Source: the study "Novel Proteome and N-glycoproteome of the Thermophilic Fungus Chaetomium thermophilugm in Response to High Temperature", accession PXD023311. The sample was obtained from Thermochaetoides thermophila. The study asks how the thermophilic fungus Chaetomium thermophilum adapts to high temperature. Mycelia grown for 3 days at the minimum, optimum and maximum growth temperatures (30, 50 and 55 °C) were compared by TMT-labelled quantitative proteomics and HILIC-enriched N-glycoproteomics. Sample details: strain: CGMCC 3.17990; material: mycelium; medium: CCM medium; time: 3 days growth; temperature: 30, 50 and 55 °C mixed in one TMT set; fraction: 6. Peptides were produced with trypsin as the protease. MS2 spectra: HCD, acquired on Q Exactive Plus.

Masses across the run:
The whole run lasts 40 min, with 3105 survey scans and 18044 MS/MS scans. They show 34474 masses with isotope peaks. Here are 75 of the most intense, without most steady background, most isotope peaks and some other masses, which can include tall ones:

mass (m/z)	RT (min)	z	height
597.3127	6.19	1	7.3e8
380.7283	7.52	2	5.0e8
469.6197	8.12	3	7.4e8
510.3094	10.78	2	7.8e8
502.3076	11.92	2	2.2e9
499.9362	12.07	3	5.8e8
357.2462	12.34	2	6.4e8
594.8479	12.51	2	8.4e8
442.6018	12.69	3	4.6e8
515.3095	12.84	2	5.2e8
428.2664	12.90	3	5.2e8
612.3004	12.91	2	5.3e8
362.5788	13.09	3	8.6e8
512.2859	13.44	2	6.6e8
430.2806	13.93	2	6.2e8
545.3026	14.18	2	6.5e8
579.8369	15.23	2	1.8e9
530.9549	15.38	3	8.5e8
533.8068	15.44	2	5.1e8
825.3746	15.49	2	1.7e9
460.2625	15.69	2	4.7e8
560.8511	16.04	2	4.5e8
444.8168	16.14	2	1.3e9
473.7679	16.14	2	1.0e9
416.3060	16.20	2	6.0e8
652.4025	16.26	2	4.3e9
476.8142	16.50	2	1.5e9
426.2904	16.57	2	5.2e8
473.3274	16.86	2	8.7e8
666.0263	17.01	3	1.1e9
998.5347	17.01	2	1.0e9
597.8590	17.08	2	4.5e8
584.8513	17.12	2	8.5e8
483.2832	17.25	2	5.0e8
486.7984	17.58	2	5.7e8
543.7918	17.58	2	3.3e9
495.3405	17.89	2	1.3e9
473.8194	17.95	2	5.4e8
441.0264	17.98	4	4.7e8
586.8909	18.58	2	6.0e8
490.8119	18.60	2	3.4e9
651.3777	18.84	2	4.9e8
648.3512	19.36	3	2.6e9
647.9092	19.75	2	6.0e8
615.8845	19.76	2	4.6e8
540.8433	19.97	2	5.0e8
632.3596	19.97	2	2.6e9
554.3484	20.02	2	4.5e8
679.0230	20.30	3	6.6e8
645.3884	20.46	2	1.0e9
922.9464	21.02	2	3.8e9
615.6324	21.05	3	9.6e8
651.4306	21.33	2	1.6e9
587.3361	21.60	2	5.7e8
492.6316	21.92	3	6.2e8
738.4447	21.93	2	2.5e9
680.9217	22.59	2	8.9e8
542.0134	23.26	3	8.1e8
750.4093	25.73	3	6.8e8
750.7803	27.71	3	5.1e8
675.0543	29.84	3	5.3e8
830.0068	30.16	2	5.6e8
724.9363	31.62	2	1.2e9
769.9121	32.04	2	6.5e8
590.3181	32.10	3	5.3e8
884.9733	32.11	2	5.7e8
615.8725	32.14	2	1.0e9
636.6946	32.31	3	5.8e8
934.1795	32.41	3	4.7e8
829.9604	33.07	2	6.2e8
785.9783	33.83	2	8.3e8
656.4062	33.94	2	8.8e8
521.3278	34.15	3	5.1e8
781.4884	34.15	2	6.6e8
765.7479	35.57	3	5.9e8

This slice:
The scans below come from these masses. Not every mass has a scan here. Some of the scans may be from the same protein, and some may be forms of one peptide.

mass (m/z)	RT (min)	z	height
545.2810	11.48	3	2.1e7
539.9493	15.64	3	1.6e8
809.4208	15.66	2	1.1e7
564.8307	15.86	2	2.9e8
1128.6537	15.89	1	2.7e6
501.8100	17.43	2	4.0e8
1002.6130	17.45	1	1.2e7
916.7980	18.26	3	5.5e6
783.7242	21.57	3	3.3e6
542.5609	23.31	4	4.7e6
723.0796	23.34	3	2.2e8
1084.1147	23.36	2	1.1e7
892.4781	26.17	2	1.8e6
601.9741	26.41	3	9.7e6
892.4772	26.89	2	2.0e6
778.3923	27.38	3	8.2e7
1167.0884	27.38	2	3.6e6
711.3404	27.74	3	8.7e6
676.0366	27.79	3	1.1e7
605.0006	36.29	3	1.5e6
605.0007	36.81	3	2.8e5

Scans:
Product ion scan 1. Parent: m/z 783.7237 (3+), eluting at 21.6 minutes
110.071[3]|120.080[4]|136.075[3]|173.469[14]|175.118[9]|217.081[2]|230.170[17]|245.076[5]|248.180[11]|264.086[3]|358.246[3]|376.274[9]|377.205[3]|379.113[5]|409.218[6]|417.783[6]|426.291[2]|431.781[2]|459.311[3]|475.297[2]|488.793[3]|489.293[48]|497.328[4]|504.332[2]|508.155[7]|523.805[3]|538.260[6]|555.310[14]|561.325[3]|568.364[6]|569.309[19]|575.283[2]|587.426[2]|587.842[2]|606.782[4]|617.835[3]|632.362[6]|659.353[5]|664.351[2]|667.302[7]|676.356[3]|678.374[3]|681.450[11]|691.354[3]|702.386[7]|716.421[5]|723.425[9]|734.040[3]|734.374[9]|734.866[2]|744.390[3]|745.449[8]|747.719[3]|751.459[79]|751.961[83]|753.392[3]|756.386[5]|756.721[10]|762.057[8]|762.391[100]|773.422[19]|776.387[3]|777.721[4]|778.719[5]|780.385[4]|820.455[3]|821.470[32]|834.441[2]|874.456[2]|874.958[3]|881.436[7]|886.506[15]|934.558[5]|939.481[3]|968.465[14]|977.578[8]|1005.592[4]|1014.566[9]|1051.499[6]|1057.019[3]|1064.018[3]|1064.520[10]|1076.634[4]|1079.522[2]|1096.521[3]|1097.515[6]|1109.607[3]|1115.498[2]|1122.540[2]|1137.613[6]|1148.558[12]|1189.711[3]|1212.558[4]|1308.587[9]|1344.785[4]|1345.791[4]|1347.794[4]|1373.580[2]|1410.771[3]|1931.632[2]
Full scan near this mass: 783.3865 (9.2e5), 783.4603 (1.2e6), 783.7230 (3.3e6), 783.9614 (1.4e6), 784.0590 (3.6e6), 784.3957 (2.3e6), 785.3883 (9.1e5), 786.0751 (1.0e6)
Likeliest peptide: [TMT6plex]-K[TMT6plex]AGFDC[Carbamidomethyl]PM[Oxidation]STLEESFR
Confidence: high, 99%
Peaks accounted for: 120.08 is immonium F, 175.12 is y1, 230.17 is intact tag, 358.25 is b3++, 409.22 is y3, 431.78 is b4++, 489.29 is b5++, 538.26 is y4, 569.31 is b6++, 587.43 is b1, 606.78 is y10++, 617.84 is b7++, 667.30 is y5, 691.35 is b8++, 734.87 is b9++, 762.39 is p-CH4SO+++, 776.39 is b10-H2O++, 777.72 is p-H2O+++, 780.39 is y6, 881.44 is y7, 968.47 is y8, 977.58 is b5, 1051.50 is y9-CH4SO, 1079.52 is b15-NH3++, 1109.61 is a6, 1115.50 is y9, 1137.61 is b6, 1148.56 is y10-CH4SO, 1212.56 is y10, 1308.59 is y11-CH4SO
Probably mixed in: [TMT6plex]-M[Oxidation]LAALPGYQK[TMT6plex], charge 2, m/z 783.46; its peaks: 376.27 is y1, 504.33 is y2, 561.33 is b3, 632.36 is b4, 745.45 is b5, 821.47 is y5, 934.56 is y6, 1005.59 is y7, 1076.63 is y8, 1189.71 is y9

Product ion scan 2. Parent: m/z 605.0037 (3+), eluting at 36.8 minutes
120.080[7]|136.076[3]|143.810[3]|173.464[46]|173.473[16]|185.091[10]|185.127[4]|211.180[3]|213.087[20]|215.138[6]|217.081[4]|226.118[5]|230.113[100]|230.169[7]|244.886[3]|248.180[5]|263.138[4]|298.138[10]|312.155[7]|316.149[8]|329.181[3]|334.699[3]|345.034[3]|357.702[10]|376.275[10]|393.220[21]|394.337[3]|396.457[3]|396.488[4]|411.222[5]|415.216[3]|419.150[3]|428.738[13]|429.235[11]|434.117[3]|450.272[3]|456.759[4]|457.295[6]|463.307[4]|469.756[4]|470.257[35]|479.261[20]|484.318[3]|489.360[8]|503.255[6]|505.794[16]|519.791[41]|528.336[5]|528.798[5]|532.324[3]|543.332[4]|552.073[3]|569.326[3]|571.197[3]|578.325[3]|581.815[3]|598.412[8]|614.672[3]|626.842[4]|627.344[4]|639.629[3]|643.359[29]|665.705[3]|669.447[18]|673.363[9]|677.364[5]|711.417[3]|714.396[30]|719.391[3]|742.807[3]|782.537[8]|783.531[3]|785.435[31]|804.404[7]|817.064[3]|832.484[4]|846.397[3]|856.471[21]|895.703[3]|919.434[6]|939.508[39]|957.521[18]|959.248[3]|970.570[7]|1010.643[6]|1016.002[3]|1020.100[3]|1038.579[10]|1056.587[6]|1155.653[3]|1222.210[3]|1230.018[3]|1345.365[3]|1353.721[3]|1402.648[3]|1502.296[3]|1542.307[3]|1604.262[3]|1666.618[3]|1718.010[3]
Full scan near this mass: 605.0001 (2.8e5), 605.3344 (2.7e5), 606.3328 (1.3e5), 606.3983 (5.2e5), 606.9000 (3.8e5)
Likeliest peptide: [TMT6plex]-NIADAAATVVDTLVPN
Confidence: fairly high, 90%
Peaks accounted for: 213.09 is y2-NH3, 230.11 is y2, 230.17 is intact tag, 298.14 is internal-VDT-H2O, 312.16 is y3-NH3, 316.15 is internal-VDT, 329.18 is y3, 415.22 is internal-TVVD, 429.24 is internal-VDTL, 457.30 is b2, 528.34 is b3, 643.36 is b4, 714.40 is b5, 785.44 is b6, 856.47 is b7, 939.51 is b8-H2O, 957.52 is b8, 1038.58 is b9-H2O, 1056.59 is b9, 1155.65 is b10, 1353.72 is b12-H2O

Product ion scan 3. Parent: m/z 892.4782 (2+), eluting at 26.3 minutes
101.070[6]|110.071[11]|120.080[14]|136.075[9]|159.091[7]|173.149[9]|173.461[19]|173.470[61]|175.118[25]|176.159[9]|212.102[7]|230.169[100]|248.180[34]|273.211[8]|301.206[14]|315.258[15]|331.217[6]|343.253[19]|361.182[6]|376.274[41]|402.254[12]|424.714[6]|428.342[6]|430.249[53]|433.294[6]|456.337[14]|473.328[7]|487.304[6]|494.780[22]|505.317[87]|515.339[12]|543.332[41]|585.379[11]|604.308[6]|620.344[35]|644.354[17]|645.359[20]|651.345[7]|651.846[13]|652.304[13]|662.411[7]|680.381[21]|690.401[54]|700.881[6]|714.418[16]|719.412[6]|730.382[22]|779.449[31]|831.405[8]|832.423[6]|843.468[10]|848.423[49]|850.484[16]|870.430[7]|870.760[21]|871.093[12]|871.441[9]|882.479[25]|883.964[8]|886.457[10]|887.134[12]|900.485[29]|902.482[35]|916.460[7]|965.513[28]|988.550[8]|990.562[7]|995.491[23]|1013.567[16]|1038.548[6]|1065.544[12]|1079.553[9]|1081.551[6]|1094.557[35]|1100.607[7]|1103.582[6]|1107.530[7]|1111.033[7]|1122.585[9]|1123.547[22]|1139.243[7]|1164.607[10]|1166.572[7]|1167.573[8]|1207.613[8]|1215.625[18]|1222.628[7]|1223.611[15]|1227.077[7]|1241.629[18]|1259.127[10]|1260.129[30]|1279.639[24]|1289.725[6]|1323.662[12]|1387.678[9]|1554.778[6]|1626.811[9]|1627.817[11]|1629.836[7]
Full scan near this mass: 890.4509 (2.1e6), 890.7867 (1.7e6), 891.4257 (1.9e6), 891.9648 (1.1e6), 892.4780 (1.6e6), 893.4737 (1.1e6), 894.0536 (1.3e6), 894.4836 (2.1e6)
Likeliest peptide: [TMT6plex]-AEIFPDYVN[Deamidated]EK[TMT6plex]
Confidence: high, 99%
Peaks accounted for: 120.08 is immonium F, 136.08 is immonium Y, 230.17 is intact tag, 273.21 is a1, 301.21 is b1, 376.27 is y1, 402.25 is a2, 430.25 is b2, 487.30 is y2-H2O, 505.32 is y2, 515.34 is a3, 543.33 is b3, 620.34 is y3, 690.40 is b4, 719.41 is y4, 882.48 is y5, 883.96 is p-NH3++, 902.48 is b6, 1065.54 is b7, 1094.56 is y7, 1164.61 is b8, 1223.61 is y8-H2O, 1241.63 is y8, 1279.64 is b9

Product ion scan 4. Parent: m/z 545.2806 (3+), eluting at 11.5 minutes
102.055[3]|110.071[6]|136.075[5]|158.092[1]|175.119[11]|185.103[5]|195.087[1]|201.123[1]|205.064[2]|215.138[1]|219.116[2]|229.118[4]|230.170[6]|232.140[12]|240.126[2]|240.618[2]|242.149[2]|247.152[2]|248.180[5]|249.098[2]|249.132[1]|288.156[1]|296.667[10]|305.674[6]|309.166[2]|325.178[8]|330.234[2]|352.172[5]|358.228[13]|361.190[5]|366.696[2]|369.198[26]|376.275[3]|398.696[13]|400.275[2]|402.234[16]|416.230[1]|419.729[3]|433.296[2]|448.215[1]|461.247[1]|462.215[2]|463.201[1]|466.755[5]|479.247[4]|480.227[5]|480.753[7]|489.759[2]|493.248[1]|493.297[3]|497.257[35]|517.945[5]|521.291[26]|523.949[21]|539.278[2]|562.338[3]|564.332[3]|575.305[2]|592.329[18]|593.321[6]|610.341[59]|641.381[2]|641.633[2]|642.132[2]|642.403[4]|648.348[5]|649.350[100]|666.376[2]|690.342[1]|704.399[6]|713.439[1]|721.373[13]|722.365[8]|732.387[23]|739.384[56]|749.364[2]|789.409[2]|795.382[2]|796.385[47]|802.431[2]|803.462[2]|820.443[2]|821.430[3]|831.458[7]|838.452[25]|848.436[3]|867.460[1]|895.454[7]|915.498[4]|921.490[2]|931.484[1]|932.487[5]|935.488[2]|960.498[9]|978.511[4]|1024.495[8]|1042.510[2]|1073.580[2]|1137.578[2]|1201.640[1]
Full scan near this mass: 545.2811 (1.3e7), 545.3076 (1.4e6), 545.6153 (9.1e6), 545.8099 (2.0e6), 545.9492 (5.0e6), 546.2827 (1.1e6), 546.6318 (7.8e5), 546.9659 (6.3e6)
Likeliest peptide: [TMT6plex]-QYAGM[Oxidation]VELQHGR
Confidence: high, 99%
Peaks accounted for: 102.06 is immonium E, 110.07 is immonium H, 136.08 is immonium Y, 158.09 is y1-NH3, 175.12 is y1, 185.10 is y3++, 195.09 is internal-HG, 201.12 is internal-VE-CO, 205.06 is internal-GM[Oxidation], 229.12 is internal-VE, 230.17 is intact tag, 232.14 is y2, 240.62 is y4-NH3++, 242.15 is internal-LQ, 249.13 is y4++, 305.67 is y5++, 330.23 is a1, 352.17 is y3-NH3, 358.23 is b1, 361.19 is y6-H2O++, 369.20 is y3, 419.73 is y7++, 461.25 is y8-CH4SO++, 479.25 is y4-H2O, 480.23 is y4-NH3, 493.25 is y8++, 493.30 is a2, 497.26 is y4, 521.29 is b2, 523.95 is p-CH4SO+++, 539.28 is p-H2O+++, 564.33 is a3, 575.31 is b3-NH3, 592.33 is b3, 610.34 is y5, 649.35 is b4, 721.37 is y6-H2O, 732.39 is b5-CH4SO, 739.38 is y6, 796.39 is b5, 820.44 is y7-H2O, 821.43 is y7-NH3, 831.46 is b6-CH4SO, 838.45 is y7, 867.46 is a6, 895.45 is b6, 921.49 is y8-CH4SO, 960.50 is b7-CH4SO, 978.51 is y9-CH4SO, 1024.50 is b7, 1042.51 is y9, 1073.58 is b8-CH4SO, 1137.58 is b8, 1201.64 is b9-CH4SO

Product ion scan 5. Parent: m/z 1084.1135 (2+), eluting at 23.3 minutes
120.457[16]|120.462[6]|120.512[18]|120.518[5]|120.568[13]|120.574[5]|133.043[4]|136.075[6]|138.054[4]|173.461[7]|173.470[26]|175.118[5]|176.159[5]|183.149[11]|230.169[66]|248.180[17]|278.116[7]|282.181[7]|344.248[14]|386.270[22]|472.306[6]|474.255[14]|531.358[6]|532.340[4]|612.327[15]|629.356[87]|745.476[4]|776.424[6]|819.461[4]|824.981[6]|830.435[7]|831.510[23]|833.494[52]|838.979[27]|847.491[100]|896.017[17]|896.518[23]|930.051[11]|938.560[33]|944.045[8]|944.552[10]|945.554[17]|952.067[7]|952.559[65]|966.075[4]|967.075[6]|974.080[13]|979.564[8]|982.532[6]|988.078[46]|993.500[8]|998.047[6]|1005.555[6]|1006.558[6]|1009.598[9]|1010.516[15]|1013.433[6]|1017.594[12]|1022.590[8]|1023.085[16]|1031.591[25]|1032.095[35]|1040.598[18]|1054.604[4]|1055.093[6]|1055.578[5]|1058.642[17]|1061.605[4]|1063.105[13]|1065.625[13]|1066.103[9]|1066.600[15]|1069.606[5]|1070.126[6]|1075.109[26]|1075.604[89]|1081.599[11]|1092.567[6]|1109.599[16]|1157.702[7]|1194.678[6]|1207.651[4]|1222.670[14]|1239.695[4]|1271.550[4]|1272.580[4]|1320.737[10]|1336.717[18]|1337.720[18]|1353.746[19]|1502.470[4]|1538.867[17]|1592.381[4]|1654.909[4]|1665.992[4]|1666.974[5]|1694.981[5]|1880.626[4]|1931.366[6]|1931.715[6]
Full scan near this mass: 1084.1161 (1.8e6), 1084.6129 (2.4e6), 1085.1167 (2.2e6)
Likeliest peptide: [TMT6plex]-RQDFAYVLNK[TMT6plex]PIASS
Confidence: high, 99%
Peaks accounted for: 136.08 is immonium Y, 230.17 is intact tag, 282.18 is internal-PIA, 386.27 is b1, 472.31 is internal-NK[TMT6plex], 474.26 is y5, 612.33 is b3-NH3, 629.36 is b3, 776.42 is b4, 830.44 is b5-NH3, 831.51 is y6, 838.98 is b10-NH3++, 847.49 is b10++, 896.02 is b11++, 896.52 is b11++ 13C, 944.05 is b12-NH3++, 944.55 is b12-NH3++ 13C, 945.55 is y7, 952.56 is b12++, 979.56 is b13-NH3++, 982.53 is a6, 988.08 is b13++, 993.50 is b6-NH3, 1010.52 is b6, 1022.59 is b14-H2O++, 1023.09 is b14-NH3++, 1031.59 is b14++, 1032.10 is b14++ 13C, 1058.64 is y8, 1075.11 is p-H2O++, 1075.60 is p-NH3++, 1081.60 is a7, 1092.57 is b7-NH3, 1109.60 is b7, 1157.70 is y9, 1194.68 is a8, 1222.67 is b8, 1336.72 is b9, 1337.72 is b9 13C, 1538.87 is y12

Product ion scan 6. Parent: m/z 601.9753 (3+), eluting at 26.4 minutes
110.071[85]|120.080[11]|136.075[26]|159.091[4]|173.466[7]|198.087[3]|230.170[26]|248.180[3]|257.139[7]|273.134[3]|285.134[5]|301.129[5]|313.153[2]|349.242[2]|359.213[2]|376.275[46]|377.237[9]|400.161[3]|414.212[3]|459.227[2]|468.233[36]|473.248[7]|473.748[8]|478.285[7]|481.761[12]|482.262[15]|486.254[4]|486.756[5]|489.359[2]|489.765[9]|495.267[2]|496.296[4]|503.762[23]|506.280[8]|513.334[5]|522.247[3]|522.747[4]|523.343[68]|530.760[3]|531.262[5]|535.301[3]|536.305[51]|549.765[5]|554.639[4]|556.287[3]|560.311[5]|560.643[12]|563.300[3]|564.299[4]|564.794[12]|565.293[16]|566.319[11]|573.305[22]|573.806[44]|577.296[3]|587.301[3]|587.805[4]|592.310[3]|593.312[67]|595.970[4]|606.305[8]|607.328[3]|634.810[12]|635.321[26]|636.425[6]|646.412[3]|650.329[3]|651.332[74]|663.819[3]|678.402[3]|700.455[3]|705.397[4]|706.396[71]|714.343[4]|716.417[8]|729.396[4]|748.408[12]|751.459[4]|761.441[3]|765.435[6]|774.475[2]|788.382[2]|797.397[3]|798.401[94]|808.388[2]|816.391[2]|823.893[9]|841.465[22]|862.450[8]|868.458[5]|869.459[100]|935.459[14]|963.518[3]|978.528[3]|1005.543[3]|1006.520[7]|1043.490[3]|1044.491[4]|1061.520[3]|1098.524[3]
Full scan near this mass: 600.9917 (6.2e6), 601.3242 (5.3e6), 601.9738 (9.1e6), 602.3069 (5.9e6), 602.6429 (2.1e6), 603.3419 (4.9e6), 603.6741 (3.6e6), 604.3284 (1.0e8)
Likeliest peptide: [TMT6plex]-FTN[Deamidated]LYHFDC[Carbamidomethyl]K[TMT6plex]
Confidence: high, 99%
Peaks accounted for: 110.07 is immonium H, 120.08 is immonium F, 136.08 is immonium Y, 230.17 is intact tag, 257.14 is internal-HF-CO, 273.13 is internal-YH-CO, 285.13 is internal-HF, 301.13 is internal-YH, 349.24 is a1, 376.28 is y1, 377.24 is b1, 400.16 is internal-HFD, 414.21 is internal-LYH, 459.23 is y5-H2O++, 468.23 is y5++, 478.29 is b2, 503.76 is b6++, 536.31 is y2, 549.77 is y6++, 577.30 is b7++, 593.31 is b3, 595.97 is p-H2O+++, 606.31 is y7++, 634.81 is b8++, 651.33 is y3, 663.82 is y8++, 678.40 is a4, 706.40 is b4, 714.34 is y9++, 798.40 is y4, 841.47 is a5, 869.46 is b5, 935.46 is y5, 978.53 is a6, 1006.52 is b6, 1098.52 is y6

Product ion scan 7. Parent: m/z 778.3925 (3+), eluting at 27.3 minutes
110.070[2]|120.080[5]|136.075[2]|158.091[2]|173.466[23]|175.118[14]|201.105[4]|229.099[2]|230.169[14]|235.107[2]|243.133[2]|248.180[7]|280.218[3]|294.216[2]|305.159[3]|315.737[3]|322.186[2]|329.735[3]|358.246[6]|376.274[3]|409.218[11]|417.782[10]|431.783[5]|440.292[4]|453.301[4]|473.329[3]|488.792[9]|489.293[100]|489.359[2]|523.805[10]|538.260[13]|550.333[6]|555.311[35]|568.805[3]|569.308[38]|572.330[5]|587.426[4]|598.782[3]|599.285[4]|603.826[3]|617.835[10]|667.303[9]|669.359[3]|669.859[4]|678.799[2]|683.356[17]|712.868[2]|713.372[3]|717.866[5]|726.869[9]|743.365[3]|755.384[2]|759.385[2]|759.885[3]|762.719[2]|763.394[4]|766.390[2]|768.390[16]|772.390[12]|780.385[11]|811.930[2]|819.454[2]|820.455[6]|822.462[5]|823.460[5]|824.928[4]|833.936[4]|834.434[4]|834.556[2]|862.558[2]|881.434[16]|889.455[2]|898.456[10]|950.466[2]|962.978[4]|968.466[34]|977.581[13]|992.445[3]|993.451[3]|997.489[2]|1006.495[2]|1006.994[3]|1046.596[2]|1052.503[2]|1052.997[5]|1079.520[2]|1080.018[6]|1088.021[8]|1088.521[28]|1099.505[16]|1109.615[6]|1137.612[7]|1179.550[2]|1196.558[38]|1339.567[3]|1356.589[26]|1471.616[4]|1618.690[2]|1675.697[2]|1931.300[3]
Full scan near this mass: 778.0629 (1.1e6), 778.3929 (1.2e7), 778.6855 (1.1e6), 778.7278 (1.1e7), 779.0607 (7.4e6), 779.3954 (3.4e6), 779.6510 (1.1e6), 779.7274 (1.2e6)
Against scan 1, the neutral mass is about 15.99 Da lighter. The peaks in common include that scan's b7++, y1, y3, y4, y5, y6, y7 and y8. Moved by the same mass, divided by the ion's charge: that scan's b8++ to 683.36, b9++ to 726.87, y9 to 1099.51, y10 to 1196.56, y10++ to 598.78.
Likeliest peptide: [TMT6plex]-K[TMT6plex]AGFDC[Carbamidomethyl]PMSTLEESFR
Confidence: high, 99%
Peaks accounted for: 120.08 is immonium F, 158.09 is y1-NH3, 175.12 is y1, 201.11 is internal-PM-CO, 229.10 is internal-PM, 230.17 is intact tag, 235.11 is internal-SF, 243.13 is internal-LE, 294.22 is b1++, 305.16 is y2-NH3, 322.19 is y2, 329.74 is b2++, 358.25 is b3++, 409.22 is y3, 431.78 is b4++, 489.29 is b5++, 538.26 is y4, 569.31 is b6++, 587.43 is b1, 598.78 is y10++, 599.29 is y10++ 13C, 617.84 is b7++, 667.30 is y5, 678.80 is y11++, 683.36 is b8++, 717.87 is b9-H2O++, 726.87 is b9++, 768.39 is b10-H2O++, 772.39 is p-H2O+++, 780.39 is y6, 824.93 is b11-H2O++, 833.94 is b11++, 834.43 is b11++ 13C, 834.56 is a4, 862.56 is b4, 881.43 is y7, 889.46 is b12-H2O++, 898.46 is b12++, 962.98 is b13++, 968.47 is y8, 977.58 is b5, 997.49 is b14-H2O++, 1006.50 is b14++, 1006.99 is b14++ 13C, 1099.51 is y9, 1109.62 is a6, 1137.61 is b6, 1196.56 is y10, 1339.57 is y11-NH3, 1356.59 is y11, 1471.62 is y12, 1618.69 is y13, 1675.70 is y14

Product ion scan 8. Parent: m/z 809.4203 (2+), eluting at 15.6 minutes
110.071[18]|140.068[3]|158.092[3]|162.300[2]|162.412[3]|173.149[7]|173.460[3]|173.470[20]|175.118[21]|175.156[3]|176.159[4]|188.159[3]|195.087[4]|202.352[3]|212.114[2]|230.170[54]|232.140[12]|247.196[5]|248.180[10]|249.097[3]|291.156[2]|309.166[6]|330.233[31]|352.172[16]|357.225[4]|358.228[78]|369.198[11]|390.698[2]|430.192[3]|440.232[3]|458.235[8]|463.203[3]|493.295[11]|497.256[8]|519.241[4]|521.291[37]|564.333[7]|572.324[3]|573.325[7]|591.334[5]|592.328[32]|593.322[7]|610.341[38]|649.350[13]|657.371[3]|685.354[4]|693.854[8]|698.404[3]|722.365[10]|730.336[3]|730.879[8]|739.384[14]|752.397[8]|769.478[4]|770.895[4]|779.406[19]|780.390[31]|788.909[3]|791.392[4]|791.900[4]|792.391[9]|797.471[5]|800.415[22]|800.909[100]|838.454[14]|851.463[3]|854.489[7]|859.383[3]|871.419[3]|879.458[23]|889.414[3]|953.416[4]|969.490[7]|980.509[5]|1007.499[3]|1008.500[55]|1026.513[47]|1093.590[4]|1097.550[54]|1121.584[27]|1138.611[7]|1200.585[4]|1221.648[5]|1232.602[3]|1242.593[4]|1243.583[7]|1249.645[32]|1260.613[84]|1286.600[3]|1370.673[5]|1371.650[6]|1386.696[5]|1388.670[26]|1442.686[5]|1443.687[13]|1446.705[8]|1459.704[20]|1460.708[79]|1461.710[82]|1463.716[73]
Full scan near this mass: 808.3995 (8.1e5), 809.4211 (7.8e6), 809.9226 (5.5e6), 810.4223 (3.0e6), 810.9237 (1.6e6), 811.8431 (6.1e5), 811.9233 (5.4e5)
Against scan 4, the neutral mass is about 15.99 Da lighter. Recurring here: scan 4's b4, y1, y2, y3, y4, y5, y6 and y7. Moved by the same mass: that scan's b5 to 780.39, b6 to 879.46, b7 to 1008.50, b8 to 1121.58, y9 to 1026.51.
Likeliest peptide: [TMT6plex]-QYAGMVELQHGR
Confidence: high, 99%
Peaks accounted for: 110.07 is immonium H, 158.09 is y1-NH3, 175.12 is y1, 195.09 is internal-HG, 230.17 is intact tag, 232.14 is y2, 330.23 is a1, 352.17 is y3-NH3, 358.23 is b1, 369.20 is y3, 493.30 is a2, 497.26 is y4, 521.29 is b2, 564.33 is a3, 592.33 is b3, 610.34 is y5, 649.35 is b4, 693.85 is b10++, 722.37 is b11++, 739.38 is y6, 752.40 is a5, 780.39 is b5, 800.42 is p-H2O++, 800.91 is p-NH3++, 838.45 is y7, 851.46 is a6, 879.46 is b6, 969.49 is y8, 980.51 is a7, 1008.50 is b7, 1026.51 is y9, 1093.59 is a8, 1097.55 is y10, 1121.58 is b8, 1221.65 is a9, 1242.59 is y11-H2O, 1243.58 is y11-NH3, 1249.65 is b9, 1260.61 is y11, 1386.70 is b10

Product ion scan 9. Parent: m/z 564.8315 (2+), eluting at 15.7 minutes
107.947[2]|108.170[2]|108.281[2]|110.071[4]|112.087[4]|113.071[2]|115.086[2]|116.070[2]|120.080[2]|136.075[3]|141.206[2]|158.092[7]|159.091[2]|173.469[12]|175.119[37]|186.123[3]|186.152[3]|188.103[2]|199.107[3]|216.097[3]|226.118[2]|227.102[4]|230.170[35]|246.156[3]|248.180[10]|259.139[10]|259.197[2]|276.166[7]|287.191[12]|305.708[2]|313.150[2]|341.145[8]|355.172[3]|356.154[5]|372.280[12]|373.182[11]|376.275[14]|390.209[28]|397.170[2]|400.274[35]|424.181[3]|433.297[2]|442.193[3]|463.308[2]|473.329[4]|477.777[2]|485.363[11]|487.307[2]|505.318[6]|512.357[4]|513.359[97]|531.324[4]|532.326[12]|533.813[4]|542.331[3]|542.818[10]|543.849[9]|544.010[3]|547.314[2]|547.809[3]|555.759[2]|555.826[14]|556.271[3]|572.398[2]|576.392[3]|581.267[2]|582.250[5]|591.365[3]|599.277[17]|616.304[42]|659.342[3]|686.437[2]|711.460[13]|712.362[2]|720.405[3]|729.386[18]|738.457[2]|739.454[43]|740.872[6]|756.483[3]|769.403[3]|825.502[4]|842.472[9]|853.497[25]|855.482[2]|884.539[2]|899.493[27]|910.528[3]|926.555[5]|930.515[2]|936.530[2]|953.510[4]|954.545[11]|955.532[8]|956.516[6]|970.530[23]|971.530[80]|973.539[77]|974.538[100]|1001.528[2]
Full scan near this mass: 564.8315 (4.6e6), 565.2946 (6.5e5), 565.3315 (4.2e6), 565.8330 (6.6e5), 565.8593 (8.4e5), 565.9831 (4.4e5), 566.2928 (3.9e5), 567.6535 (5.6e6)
Likeliest peptide: [TMT6plex]-GLLPENTR
Confidence: high, 99%
Peaks accounted for: 112.09 is immonium R-NH3, 158.09 is y1-NH3, 175.12 is y1, 188.10 is internal-NT-CO, 199.11 is internal-PE-CO, 216.10 is internal-NT, 227.10 is internal-PE, 230.17 is intact tag, 259.14 is y2-NH3, 259.20 is a1, 276.17 is y2, 287.19 is b1, 341.15 is internal-PEN, 372.28 is a2, 373.18 is y3-NH3, 390.21 is y3, 400.27 is b2, 442.19 is internal-PENT, 485.36 is a3, 513.36 is b3, 555.83 is p-H2O++, 599.28 is y5-NH3, 616.30 is y5, 711.46 is a5, 712.36 is y6-NH3, 729.39 is y6, 739.45 is b5, 825.50 is a6, 842.47 is y7, 853.50 is b6, 936.53 is b7-H2O, 954.55 is b7

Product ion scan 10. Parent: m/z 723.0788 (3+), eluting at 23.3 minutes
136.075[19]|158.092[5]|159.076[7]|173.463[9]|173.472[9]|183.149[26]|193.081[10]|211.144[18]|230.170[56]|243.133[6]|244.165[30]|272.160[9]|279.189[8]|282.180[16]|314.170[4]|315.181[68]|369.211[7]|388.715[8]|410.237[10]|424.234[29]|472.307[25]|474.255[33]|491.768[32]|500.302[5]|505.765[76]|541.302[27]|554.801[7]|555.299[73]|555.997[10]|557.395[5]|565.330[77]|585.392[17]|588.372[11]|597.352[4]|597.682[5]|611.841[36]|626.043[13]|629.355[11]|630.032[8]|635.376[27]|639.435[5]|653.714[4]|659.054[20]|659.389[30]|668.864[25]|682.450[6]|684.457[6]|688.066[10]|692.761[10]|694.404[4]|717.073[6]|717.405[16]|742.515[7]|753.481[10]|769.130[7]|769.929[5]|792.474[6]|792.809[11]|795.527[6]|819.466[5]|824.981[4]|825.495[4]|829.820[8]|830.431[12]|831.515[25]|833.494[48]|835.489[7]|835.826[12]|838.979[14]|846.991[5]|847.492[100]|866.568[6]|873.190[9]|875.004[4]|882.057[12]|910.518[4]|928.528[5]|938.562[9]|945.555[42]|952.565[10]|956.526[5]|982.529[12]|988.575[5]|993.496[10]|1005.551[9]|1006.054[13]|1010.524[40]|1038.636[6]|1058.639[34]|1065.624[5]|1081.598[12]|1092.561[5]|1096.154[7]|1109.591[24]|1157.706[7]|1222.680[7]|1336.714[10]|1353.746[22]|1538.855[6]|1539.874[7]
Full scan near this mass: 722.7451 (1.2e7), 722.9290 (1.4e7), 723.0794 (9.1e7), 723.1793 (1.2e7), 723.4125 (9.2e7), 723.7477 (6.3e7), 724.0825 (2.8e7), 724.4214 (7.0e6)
Same neutral mass as scan 5, at another charge and at about the same time. The peaks in common include that scan's b9, b10++, b12++, y5, y6, y7, y8 and y9.
Likeliest peptide: [TMT6plex]-RQDFAYVLNK[TMT6plex]PIASS
Confidence: high, 99%
Peaks accounted for: 136.08 is immonium Y, 159.08 is internal-AS, 183.15 is internal-PI-CO, 193.08 is y2, 211.14 is internal-PI, 230.17 is intact tag, 272.16 is internal-IAS, 282.18 is internal-PIA, 315.18 is b3++, 369.21 is internal-PIAS, 388.72 is b4++, 424.23 is b5++, 472.31 is internal-NK[TMT6plex], 474.26 is y5, 505.77 is b6++, 555.30 is b7++, 585.39 is internal-LNK[TMT6plex], 611.84 is b8++, 629.36 is b3, 639.44 is internal-K[TMT6plex]PIA, 668.86 is b9++, 684.46 is internal-VLNK[TMT6plex], 717.07 is p-H2O+++, 717.41 is p-NH3+++, 830.43 is b5-NH3, 831.52 is y6, 838.98 is b10-NH3++, 847.49 is b10++, 928.53 is y7-NH3, 945.56 is y7, 952.57 is b12++, 982.53 is a6, 993.50 is b6-NH3, 1010.52 is b6, 1058.64 is y8, 1081.60 is a7, 1092.56 is b7-NH3, 1109.59 is b7, 1157.71 is y9, 1222.68 is b8, 1336.71 is b9

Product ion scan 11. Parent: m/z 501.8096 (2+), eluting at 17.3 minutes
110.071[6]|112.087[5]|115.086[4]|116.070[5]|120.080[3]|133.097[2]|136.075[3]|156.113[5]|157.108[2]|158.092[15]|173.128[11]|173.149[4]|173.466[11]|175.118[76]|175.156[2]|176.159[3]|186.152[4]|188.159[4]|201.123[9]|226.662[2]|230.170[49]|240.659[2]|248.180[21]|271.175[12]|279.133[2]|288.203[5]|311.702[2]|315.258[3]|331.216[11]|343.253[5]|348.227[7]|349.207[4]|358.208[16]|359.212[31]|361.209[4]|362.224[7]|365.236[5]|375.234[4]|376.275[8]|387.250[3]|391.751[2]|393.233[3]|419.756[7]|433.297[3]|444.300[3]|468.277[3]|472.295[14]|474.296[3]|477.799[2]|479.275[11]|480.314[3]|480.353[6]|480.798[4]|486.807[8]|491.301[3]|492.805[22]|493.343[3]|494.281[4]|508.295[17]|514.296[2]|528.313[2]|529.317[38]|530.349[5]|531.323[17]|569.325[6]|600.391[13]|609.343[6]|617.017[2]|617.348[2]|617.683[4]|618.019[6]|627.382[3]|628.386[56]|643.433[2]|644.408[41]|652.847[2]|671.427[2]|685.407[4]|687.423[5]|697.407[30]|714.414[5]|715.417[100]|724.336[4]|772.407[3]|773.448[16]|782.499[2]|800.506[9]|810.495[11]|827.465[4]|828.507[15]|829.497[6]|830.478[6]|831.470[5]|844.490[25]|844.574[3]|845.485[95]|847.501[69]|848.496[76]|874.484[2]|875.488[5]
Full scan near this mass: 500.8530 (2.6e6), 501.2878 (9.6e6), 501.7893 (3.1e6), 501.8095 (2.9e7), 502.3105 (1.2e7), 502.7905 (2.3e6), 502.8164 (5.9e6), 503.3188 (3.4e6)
Likeliest peptide: [TMT6plex]-ELGVSIR
Confidence: high, 99%
Peaks accounted for: 112.09 is immonium R-NH3, 157.11 is y1-H2O, 158.09 is y1-NH3, 173.13 is internal-SI-CO, 175.12 is y1, 201.12 is internal-SI, 230.17 is intact tag, 271.18 is y2-NH3, 288.20 is y2, 331.22 is a1, 358.21 is y3-NH3, 359.21 is b1, 375.23 is y3, 444.30 is a2, 472.30 is b2, 492.81 is p-H2O++, 514.30 is y5-NH3, 529.32 is b3, 531.32 is y5, 600.39 is a4, 627.38 is y6-NH3, 628.39 is b4, 644.41 is y6, 687.42 is a5, 697.41 is b5-H2O, 715.42 is b5, 800.51 is a6, 810.50 is b6-H2O, 828.51 is b6

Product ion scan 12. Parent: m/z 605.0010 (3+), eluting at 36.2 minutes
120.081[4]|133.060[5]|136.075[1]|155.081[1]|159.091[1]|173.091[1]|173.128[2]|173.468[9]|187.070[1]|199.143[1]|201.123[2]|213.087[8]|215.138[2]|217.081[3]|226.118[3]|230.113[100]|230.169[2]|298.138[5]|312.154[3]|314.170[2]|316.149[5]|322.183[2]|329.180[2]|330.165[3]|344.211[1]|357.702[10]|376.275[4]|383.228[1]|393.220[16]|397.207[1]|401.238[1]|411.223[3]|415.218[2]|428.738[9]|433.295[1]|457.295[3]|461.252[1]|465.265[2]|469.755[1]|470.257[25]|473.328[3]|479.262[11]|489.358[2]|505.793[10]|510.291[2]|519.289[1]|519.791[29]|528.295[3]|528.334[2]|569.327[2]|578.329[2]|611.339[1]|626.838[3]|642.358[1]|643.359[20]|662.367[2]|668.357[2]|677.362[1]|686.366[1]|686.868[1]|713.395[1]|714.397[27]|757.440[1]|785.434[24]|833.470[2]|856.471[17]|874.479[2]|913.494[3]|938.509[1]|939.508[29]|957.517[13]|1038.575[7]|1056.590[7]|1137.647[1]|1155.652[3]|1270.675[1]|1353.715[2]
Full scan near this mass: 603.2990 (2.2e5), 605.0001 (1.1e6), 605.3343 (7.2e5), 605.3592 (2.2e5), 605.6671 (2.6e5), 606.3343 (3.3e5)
The same precursor as scan 2. The peaks in common include that scan's b5, b6, b7, b8, b9, b10, y2 and y3.
Likeliest peptide: [TMT6plex]-NIADAAATVVDTLVPN
Confidence: high, 99%
Peaks accounted for: 133.06 is y1, 155.08 is internal-AT-H2O, 173.09 is internal-AT, 173.13 is internal-TV-CO, 187.07 is internal-AD, 199.14 is internal-VV, 201.12 is internal-TV, 213.09 is y2-NH3, 215.14 is internal-TL, 217.08 is internal-DT, 230.11 is y2, 230.17 is intact tag, 298.14 is internal-VDT-H2O, 312.15 is y3-NH3, 314.17 is internal-VVD, 316.15 is internal-VDT, 329.18 is y3, 330.17 is internal-DTL, 344.21 is b1, 415.22 is internal-TVVD, 457.30 is b2, 528.33 is b3, 643.36 is b4, 714.40 is b5, 757.44 is a6, 785.43 is b6, 856.47 is b7, 939.51 is b8-H2O, 957.52 is b8, 1038.58 is b9-H2O, 1056.59 is b9, 1137.65 is b10-H2O, 1155.65 is b10, 1270.68 is b11, 1353.72 is b12-H2O

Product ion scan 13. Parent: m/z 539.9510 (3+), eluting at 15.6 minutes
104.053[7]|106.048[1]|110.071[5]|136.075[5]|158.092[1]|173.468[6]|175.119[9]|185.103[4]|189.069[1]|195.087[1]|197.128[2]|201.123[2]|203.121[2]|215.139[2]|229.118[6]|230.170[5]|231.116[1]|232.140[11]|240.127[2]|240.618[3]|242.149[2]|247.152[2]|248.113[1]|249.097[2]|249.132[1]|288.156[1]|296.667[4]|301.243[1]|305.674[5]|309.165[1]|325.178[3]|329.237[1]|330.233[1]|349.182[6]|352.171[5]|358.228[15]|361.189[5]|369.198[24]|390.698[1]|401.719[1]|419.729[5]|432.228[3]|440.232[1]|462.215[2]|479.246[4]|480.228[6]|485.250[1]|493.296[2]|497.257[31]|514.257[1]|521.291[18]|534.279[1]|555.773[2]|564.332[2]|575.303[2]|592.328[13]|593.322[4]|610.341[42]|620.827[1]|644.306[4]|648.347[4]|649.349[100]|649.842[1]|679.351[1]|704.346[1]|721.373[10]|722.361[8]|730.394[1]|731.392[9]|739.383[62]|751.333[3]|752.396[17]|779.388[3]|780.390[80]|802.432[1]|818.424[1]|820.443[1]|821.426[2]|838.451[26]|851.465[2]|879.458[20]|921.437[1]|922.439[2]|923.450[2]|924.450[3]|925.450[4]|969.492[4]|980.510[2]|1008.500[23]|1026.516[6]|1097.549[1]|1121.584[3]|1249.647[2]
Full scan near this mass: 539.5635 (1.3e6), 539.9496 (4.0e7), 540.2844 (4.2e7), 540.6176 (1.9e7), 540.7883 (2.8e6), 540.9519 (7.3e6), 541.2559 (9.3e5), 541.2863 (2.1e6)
The same neutral mass as scan 8, at another charge and at about the same time. The peaks in common include that scan's y3, y4, y5, y6, y7, y8, y9 and y10.
Likeliest peptide: [TMT6plex]-QYAGMVELQHGR
Confidence: high, 99%
Peaks accounted for: 104.05 is immonium M, 110.07 is immonium H, 136.08 is immonium Y, 158.09 is y1-NH3, 175.12 is y1, 185.10 is y3++, 189.07 is internal-GM, 195.09 is internal-HG, 201.12 is internal-VE-CO, 203.12 is internal-MV-CO, 229.12 is internal-VE, 230.17 is intact tag, 231.12 is internal-MV, 232.14 is y2, 240.62 is y4-NH3++, 242.15 is internal-LQ, 249.13 is y4++, 305.67 is y5++, 330.23 is a1, 352.17 is y3-NH3, 358.23 is b1, 361.19 is y6-H2O++, 369.20 is y3, 419.73 is y7++, 479.25 is y4-H2O, 480.23 is y4-NH3, 485.25 is y8++, 493.30 is a2, 497.26 is y4, 521.29 is b2, 534.28 is p-NH3+++, 564.33 is a3, 575.30 is b3-NH3, 592.33 is b3, 610.34 is y5, 649.35 is b4, 721.37 is y6-H2O, 722.36 is b11++, 739.38 is y6, 752.40 is a5, 780.39 is b5, 820.44 is y7-H2O, 821.43 is y7-NH3, 838.45 is y7, 851.47 is a6, 879.46 is b6, 969.49 is y8, 980.51 is a7, 1008.50 is b7, 1026.52 is y9, 1097.55 is y10, 1121.58 is b8, 1249.65 is b9

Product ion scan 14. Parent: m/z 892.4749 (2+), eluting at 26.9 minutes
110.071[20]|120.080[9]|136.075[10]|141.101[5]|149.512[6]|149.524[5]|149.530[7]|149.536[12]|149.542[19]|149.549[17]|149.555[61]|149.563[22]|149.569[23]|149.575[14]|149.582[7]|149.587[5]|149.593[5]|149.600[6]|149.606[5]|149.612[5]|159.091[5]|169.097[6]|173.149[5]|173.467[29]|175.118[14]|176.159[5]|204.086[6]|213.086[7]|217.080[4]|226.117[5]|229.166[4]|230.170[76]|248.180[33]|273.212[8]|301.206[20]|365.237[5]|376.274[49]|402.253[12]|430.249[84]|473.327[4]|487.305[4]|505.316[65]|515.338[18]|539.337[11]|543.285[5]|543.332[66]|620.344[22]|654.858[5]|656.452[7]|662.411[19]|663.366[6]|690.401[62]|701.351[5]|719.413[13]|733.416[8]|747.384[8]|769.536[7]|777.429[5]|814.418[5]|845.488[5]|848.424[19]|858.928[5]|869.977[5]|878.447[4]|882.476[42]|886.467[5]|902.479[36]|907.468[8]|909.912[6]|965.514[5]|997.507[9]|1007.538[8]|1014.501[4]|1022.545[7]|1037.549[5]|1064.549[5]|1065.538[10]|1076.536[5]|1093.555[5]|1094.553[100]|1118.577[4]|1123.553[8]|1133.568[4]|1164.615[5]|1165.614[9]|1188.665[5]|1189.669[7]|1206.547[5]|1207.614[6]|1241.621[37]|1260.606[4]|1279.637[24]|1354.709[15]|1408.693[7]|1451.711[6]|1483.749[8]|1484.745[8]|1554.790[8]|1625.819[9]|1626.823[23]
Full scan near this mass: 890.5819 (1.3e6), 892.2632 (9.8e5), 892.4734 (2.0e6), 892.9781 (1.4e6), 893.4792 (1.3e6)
The same precursor as scan 3. Shared peaks include scan 3's b9, y1, y2, y3, y4, y5, y7 and y8.
Likeliest peptide: [TMT6plex]-AEIFPDYVN[Deamidated]EK[TMT6plex]
Confidence: high, 99%
Peaks accounted for: 120.08 is immonium F, 136.08 is immonium Y, 213.09 is internal-PD, 230.17 is intact tag, 273.21 is a1, 301.21 is b1, 376.27 is y1, 402.25 is a2, 430.25 is b2, 487.31 is y2-H2O, 505.32 is y2, 515.34 is a3, 543.33 is b3, 620.34 is y3, 690.40 is b4, 719.41 is y4, 882.48 is y5, 902.48 is b6, 997.51 is y6, 1037.55 is a7, 1065.54 is b7, 1076.54 is y7-H2O, 1094.55 is y7, 1164.62 is b8, 1241.62 is y8, 1279.64 is b9, 1354.71 is y9, 1483.75 is y10, 1484.75 is y10 13C

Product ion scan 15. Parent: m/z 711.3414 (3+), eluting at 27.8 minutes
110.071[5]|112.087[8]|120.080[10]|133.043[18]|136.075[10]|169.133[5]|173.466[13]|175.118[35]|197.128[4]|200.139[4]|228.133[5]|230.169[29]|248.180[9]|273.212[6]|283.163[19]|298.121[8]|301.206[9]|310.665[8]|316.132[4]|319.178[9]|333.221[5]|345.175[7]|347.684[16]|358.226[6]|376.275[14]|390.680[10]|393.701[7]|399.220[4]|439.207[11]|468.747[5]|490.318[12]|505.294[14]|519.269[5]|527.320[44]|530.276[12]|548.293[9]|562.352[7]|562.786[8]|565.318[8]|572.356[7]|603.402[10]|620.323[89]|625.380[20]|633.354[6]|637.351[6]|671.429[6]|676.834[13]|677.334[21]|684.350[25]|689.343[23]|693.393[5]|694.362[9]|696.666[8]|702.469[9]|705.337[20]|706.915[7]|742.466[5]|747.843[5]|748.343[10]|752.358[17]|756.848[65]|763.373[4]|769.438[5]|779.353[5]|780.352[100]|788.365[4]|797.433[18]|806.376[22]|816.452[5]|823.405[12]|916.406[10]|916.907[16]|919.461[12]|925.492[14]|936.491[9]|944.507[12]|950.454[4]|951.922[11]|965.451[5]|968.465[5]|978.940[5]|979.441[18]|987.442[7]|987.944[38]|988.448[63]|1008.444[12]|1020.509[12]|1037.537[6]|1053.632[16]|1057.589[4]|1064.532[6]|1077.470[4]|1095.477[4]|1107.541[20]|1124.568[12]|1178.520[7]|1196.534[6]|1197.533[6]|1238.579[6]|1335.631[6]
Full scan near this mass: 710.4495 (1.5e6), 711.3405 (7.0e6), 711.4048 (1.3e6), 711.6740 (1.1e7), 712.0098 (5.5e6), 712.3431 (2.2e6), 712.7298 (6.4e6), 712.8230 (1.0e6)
Likeliest peptide: [TMT6plex]-AGFDC[Carbamidomethyl]PMSTLEESFRR
Confidence: high, 99%
Peaks accounted for: 112.09 is immonium R-NH3, 120.08 is immonium F, 133.04 is immonium C(cam), 175.12 is y1, 230.17 is intact tag, 273.21 is a1, 283.16 is y4++, 298.12 is internal-PMS-H2O, 301.21 is b1, 316.13 is internal-PMS, 347.68 is y5++, 358.23 is b2, 468.75 is y7++, 505.29 is b3, 519.27 is y8++, 548.29 is y4-NH3, 562.79 is y9++, 565.32 is y4, 620.32 is b4, 676.83 is y11++, 677.33 is y5-NH3, 694.36 is y5, 705.34 is p-H2O+++, 747.84 is y12-H2O++, 752.36 is a5, 756.85 is y12++, 780.35 is b5, 806.38 is y6-NH3, 823.41 is y6, 916.41 is y15++, 916.91 is y15++ 13C, 919.46 is y7-NH3, 936.49 is y7, 979.44 is b15++, 1008.44 is b7, 1020.51 is y8-NH3, 1037.54 is y8, 1077.47 is b8-H2O, 1095.48 is b8, 1107.54 is y9-NH3, 1124.57 is y9, 1178.52 is b9-H2O, 1196.53 is b9, 1197.53 is b9 13C, 1238.58 is y10-NH3, 1335.63 is y11-NH3

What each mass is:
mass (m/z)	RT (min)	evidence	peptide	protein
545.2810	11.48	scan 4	[TMT6plex]-QYAGM[Oxidation]VELQHGR	NmrA-like domain-containing protein (G0SFV9)
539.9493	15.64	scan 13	[TMT6plex]-QYAGMVELQHGR	NmrA-like domain-containing protein (G0SFV9)
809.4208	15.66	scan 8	[TMT6plex]-QYAGMVELQHGR	NmrA-like domain-containing protein (G0SFV9)
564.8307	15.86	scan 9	[TMT6plex]-GLLPENTR	Dipeptidyl peptidase 3 (G0S0D1)
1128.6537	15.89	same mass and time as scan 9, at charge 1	[TMT6plex]-GLLPENTR	Dipeptidyl peptidase 3 (G0S0D1)
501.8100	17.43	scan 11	[TMT6plex]-ELGVSIR	NmrA-like domain-containing protein (G0SFV9)
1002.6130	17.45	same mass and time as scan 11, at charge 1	[TMT6plex]-ELGVSIR	NmrA-like domain-containing protein (G0SFV9)
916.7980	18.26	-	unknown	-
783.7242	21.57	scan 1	[TMT6plex]-K[TMT6plex]AGFDC[Carbamidomethyl]PM[Oxidation]STLEESFR	NmrA-like domain-containing protein (G0SFV9)
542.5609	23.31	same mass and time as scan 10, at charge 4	[TMT6plex]-RQDFAYVLNK[TMT6plex]PIASS	NmrA-like domain-containing protein (G0SFV9)
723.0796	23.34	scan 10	[TMT6plex]-RQDFAYVLNK[TMT6plex]PIASS	NmrA-like domain-containing protein (G0SFV9)
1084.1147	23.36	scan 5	[TMT6plex]-RQDFAYVLNK[TMT6plex]PIASS	NmrA-like domain-containing protein (G0SFV9)
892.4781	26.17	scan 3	[TMT6plex]-AEIFPDYVN[Deamidated]EK[TMT6plex]	NmrA-like domain-containing protein (G0SFV9)
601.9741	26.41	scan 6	[TMT6plex]-FTN[Deamidated]LYHFDC[Carbamidomethyl]K[TMT6plex]	NmrA-like domain-containing protein (G0SFV9)
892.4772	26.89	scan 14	[TMT6plex]-AEIFPDYVN[Deamidated]EK[TMT6plex]	NmrA-like domain-containing protein (G0SFV9)
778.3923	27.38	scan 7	[TMT6plex]-K[TMT6plex]AGFDC[Carbamidomethyl]PMSTLEESFR	NmrA-like domain-containing protein (G0SFV9)
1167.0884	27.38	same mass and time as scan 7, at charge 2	[TMT6plex]-K[TMT6plex]AGFDC[Carbamidomethyl]PMSTLEESFR	NmrA-like domain-containing protein (G0SFV9)
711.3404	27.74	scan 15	[TMT6plex]-AGFDC[Carbamidomethyl]PMSTLEESFRR	NmrA-like domain-containing protein (G0SFV9)
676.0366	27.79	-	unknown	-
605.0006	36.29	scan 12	[TMT6plex]-NIADAAATVVDTLVPN	NmrA-like domain-containing protein (G0SFV9)
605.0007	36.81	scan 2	[TMT6plex]-NIADAAATVVDTLVPN	NmrA-like domain-containing protein (G0SFV9)

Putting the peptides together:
- Scans 1, 2, 3, 4, 5, 6, 7, 8, 10, 11, 12, 13, 14 and 15: 8 peptides of NmrA-like domain-containing protein (CTHT_0072310, G0SFV9, Chaetomium thermophilum). These scans cover residues 102-136, 154-174 and 326-356 of its 356 residues.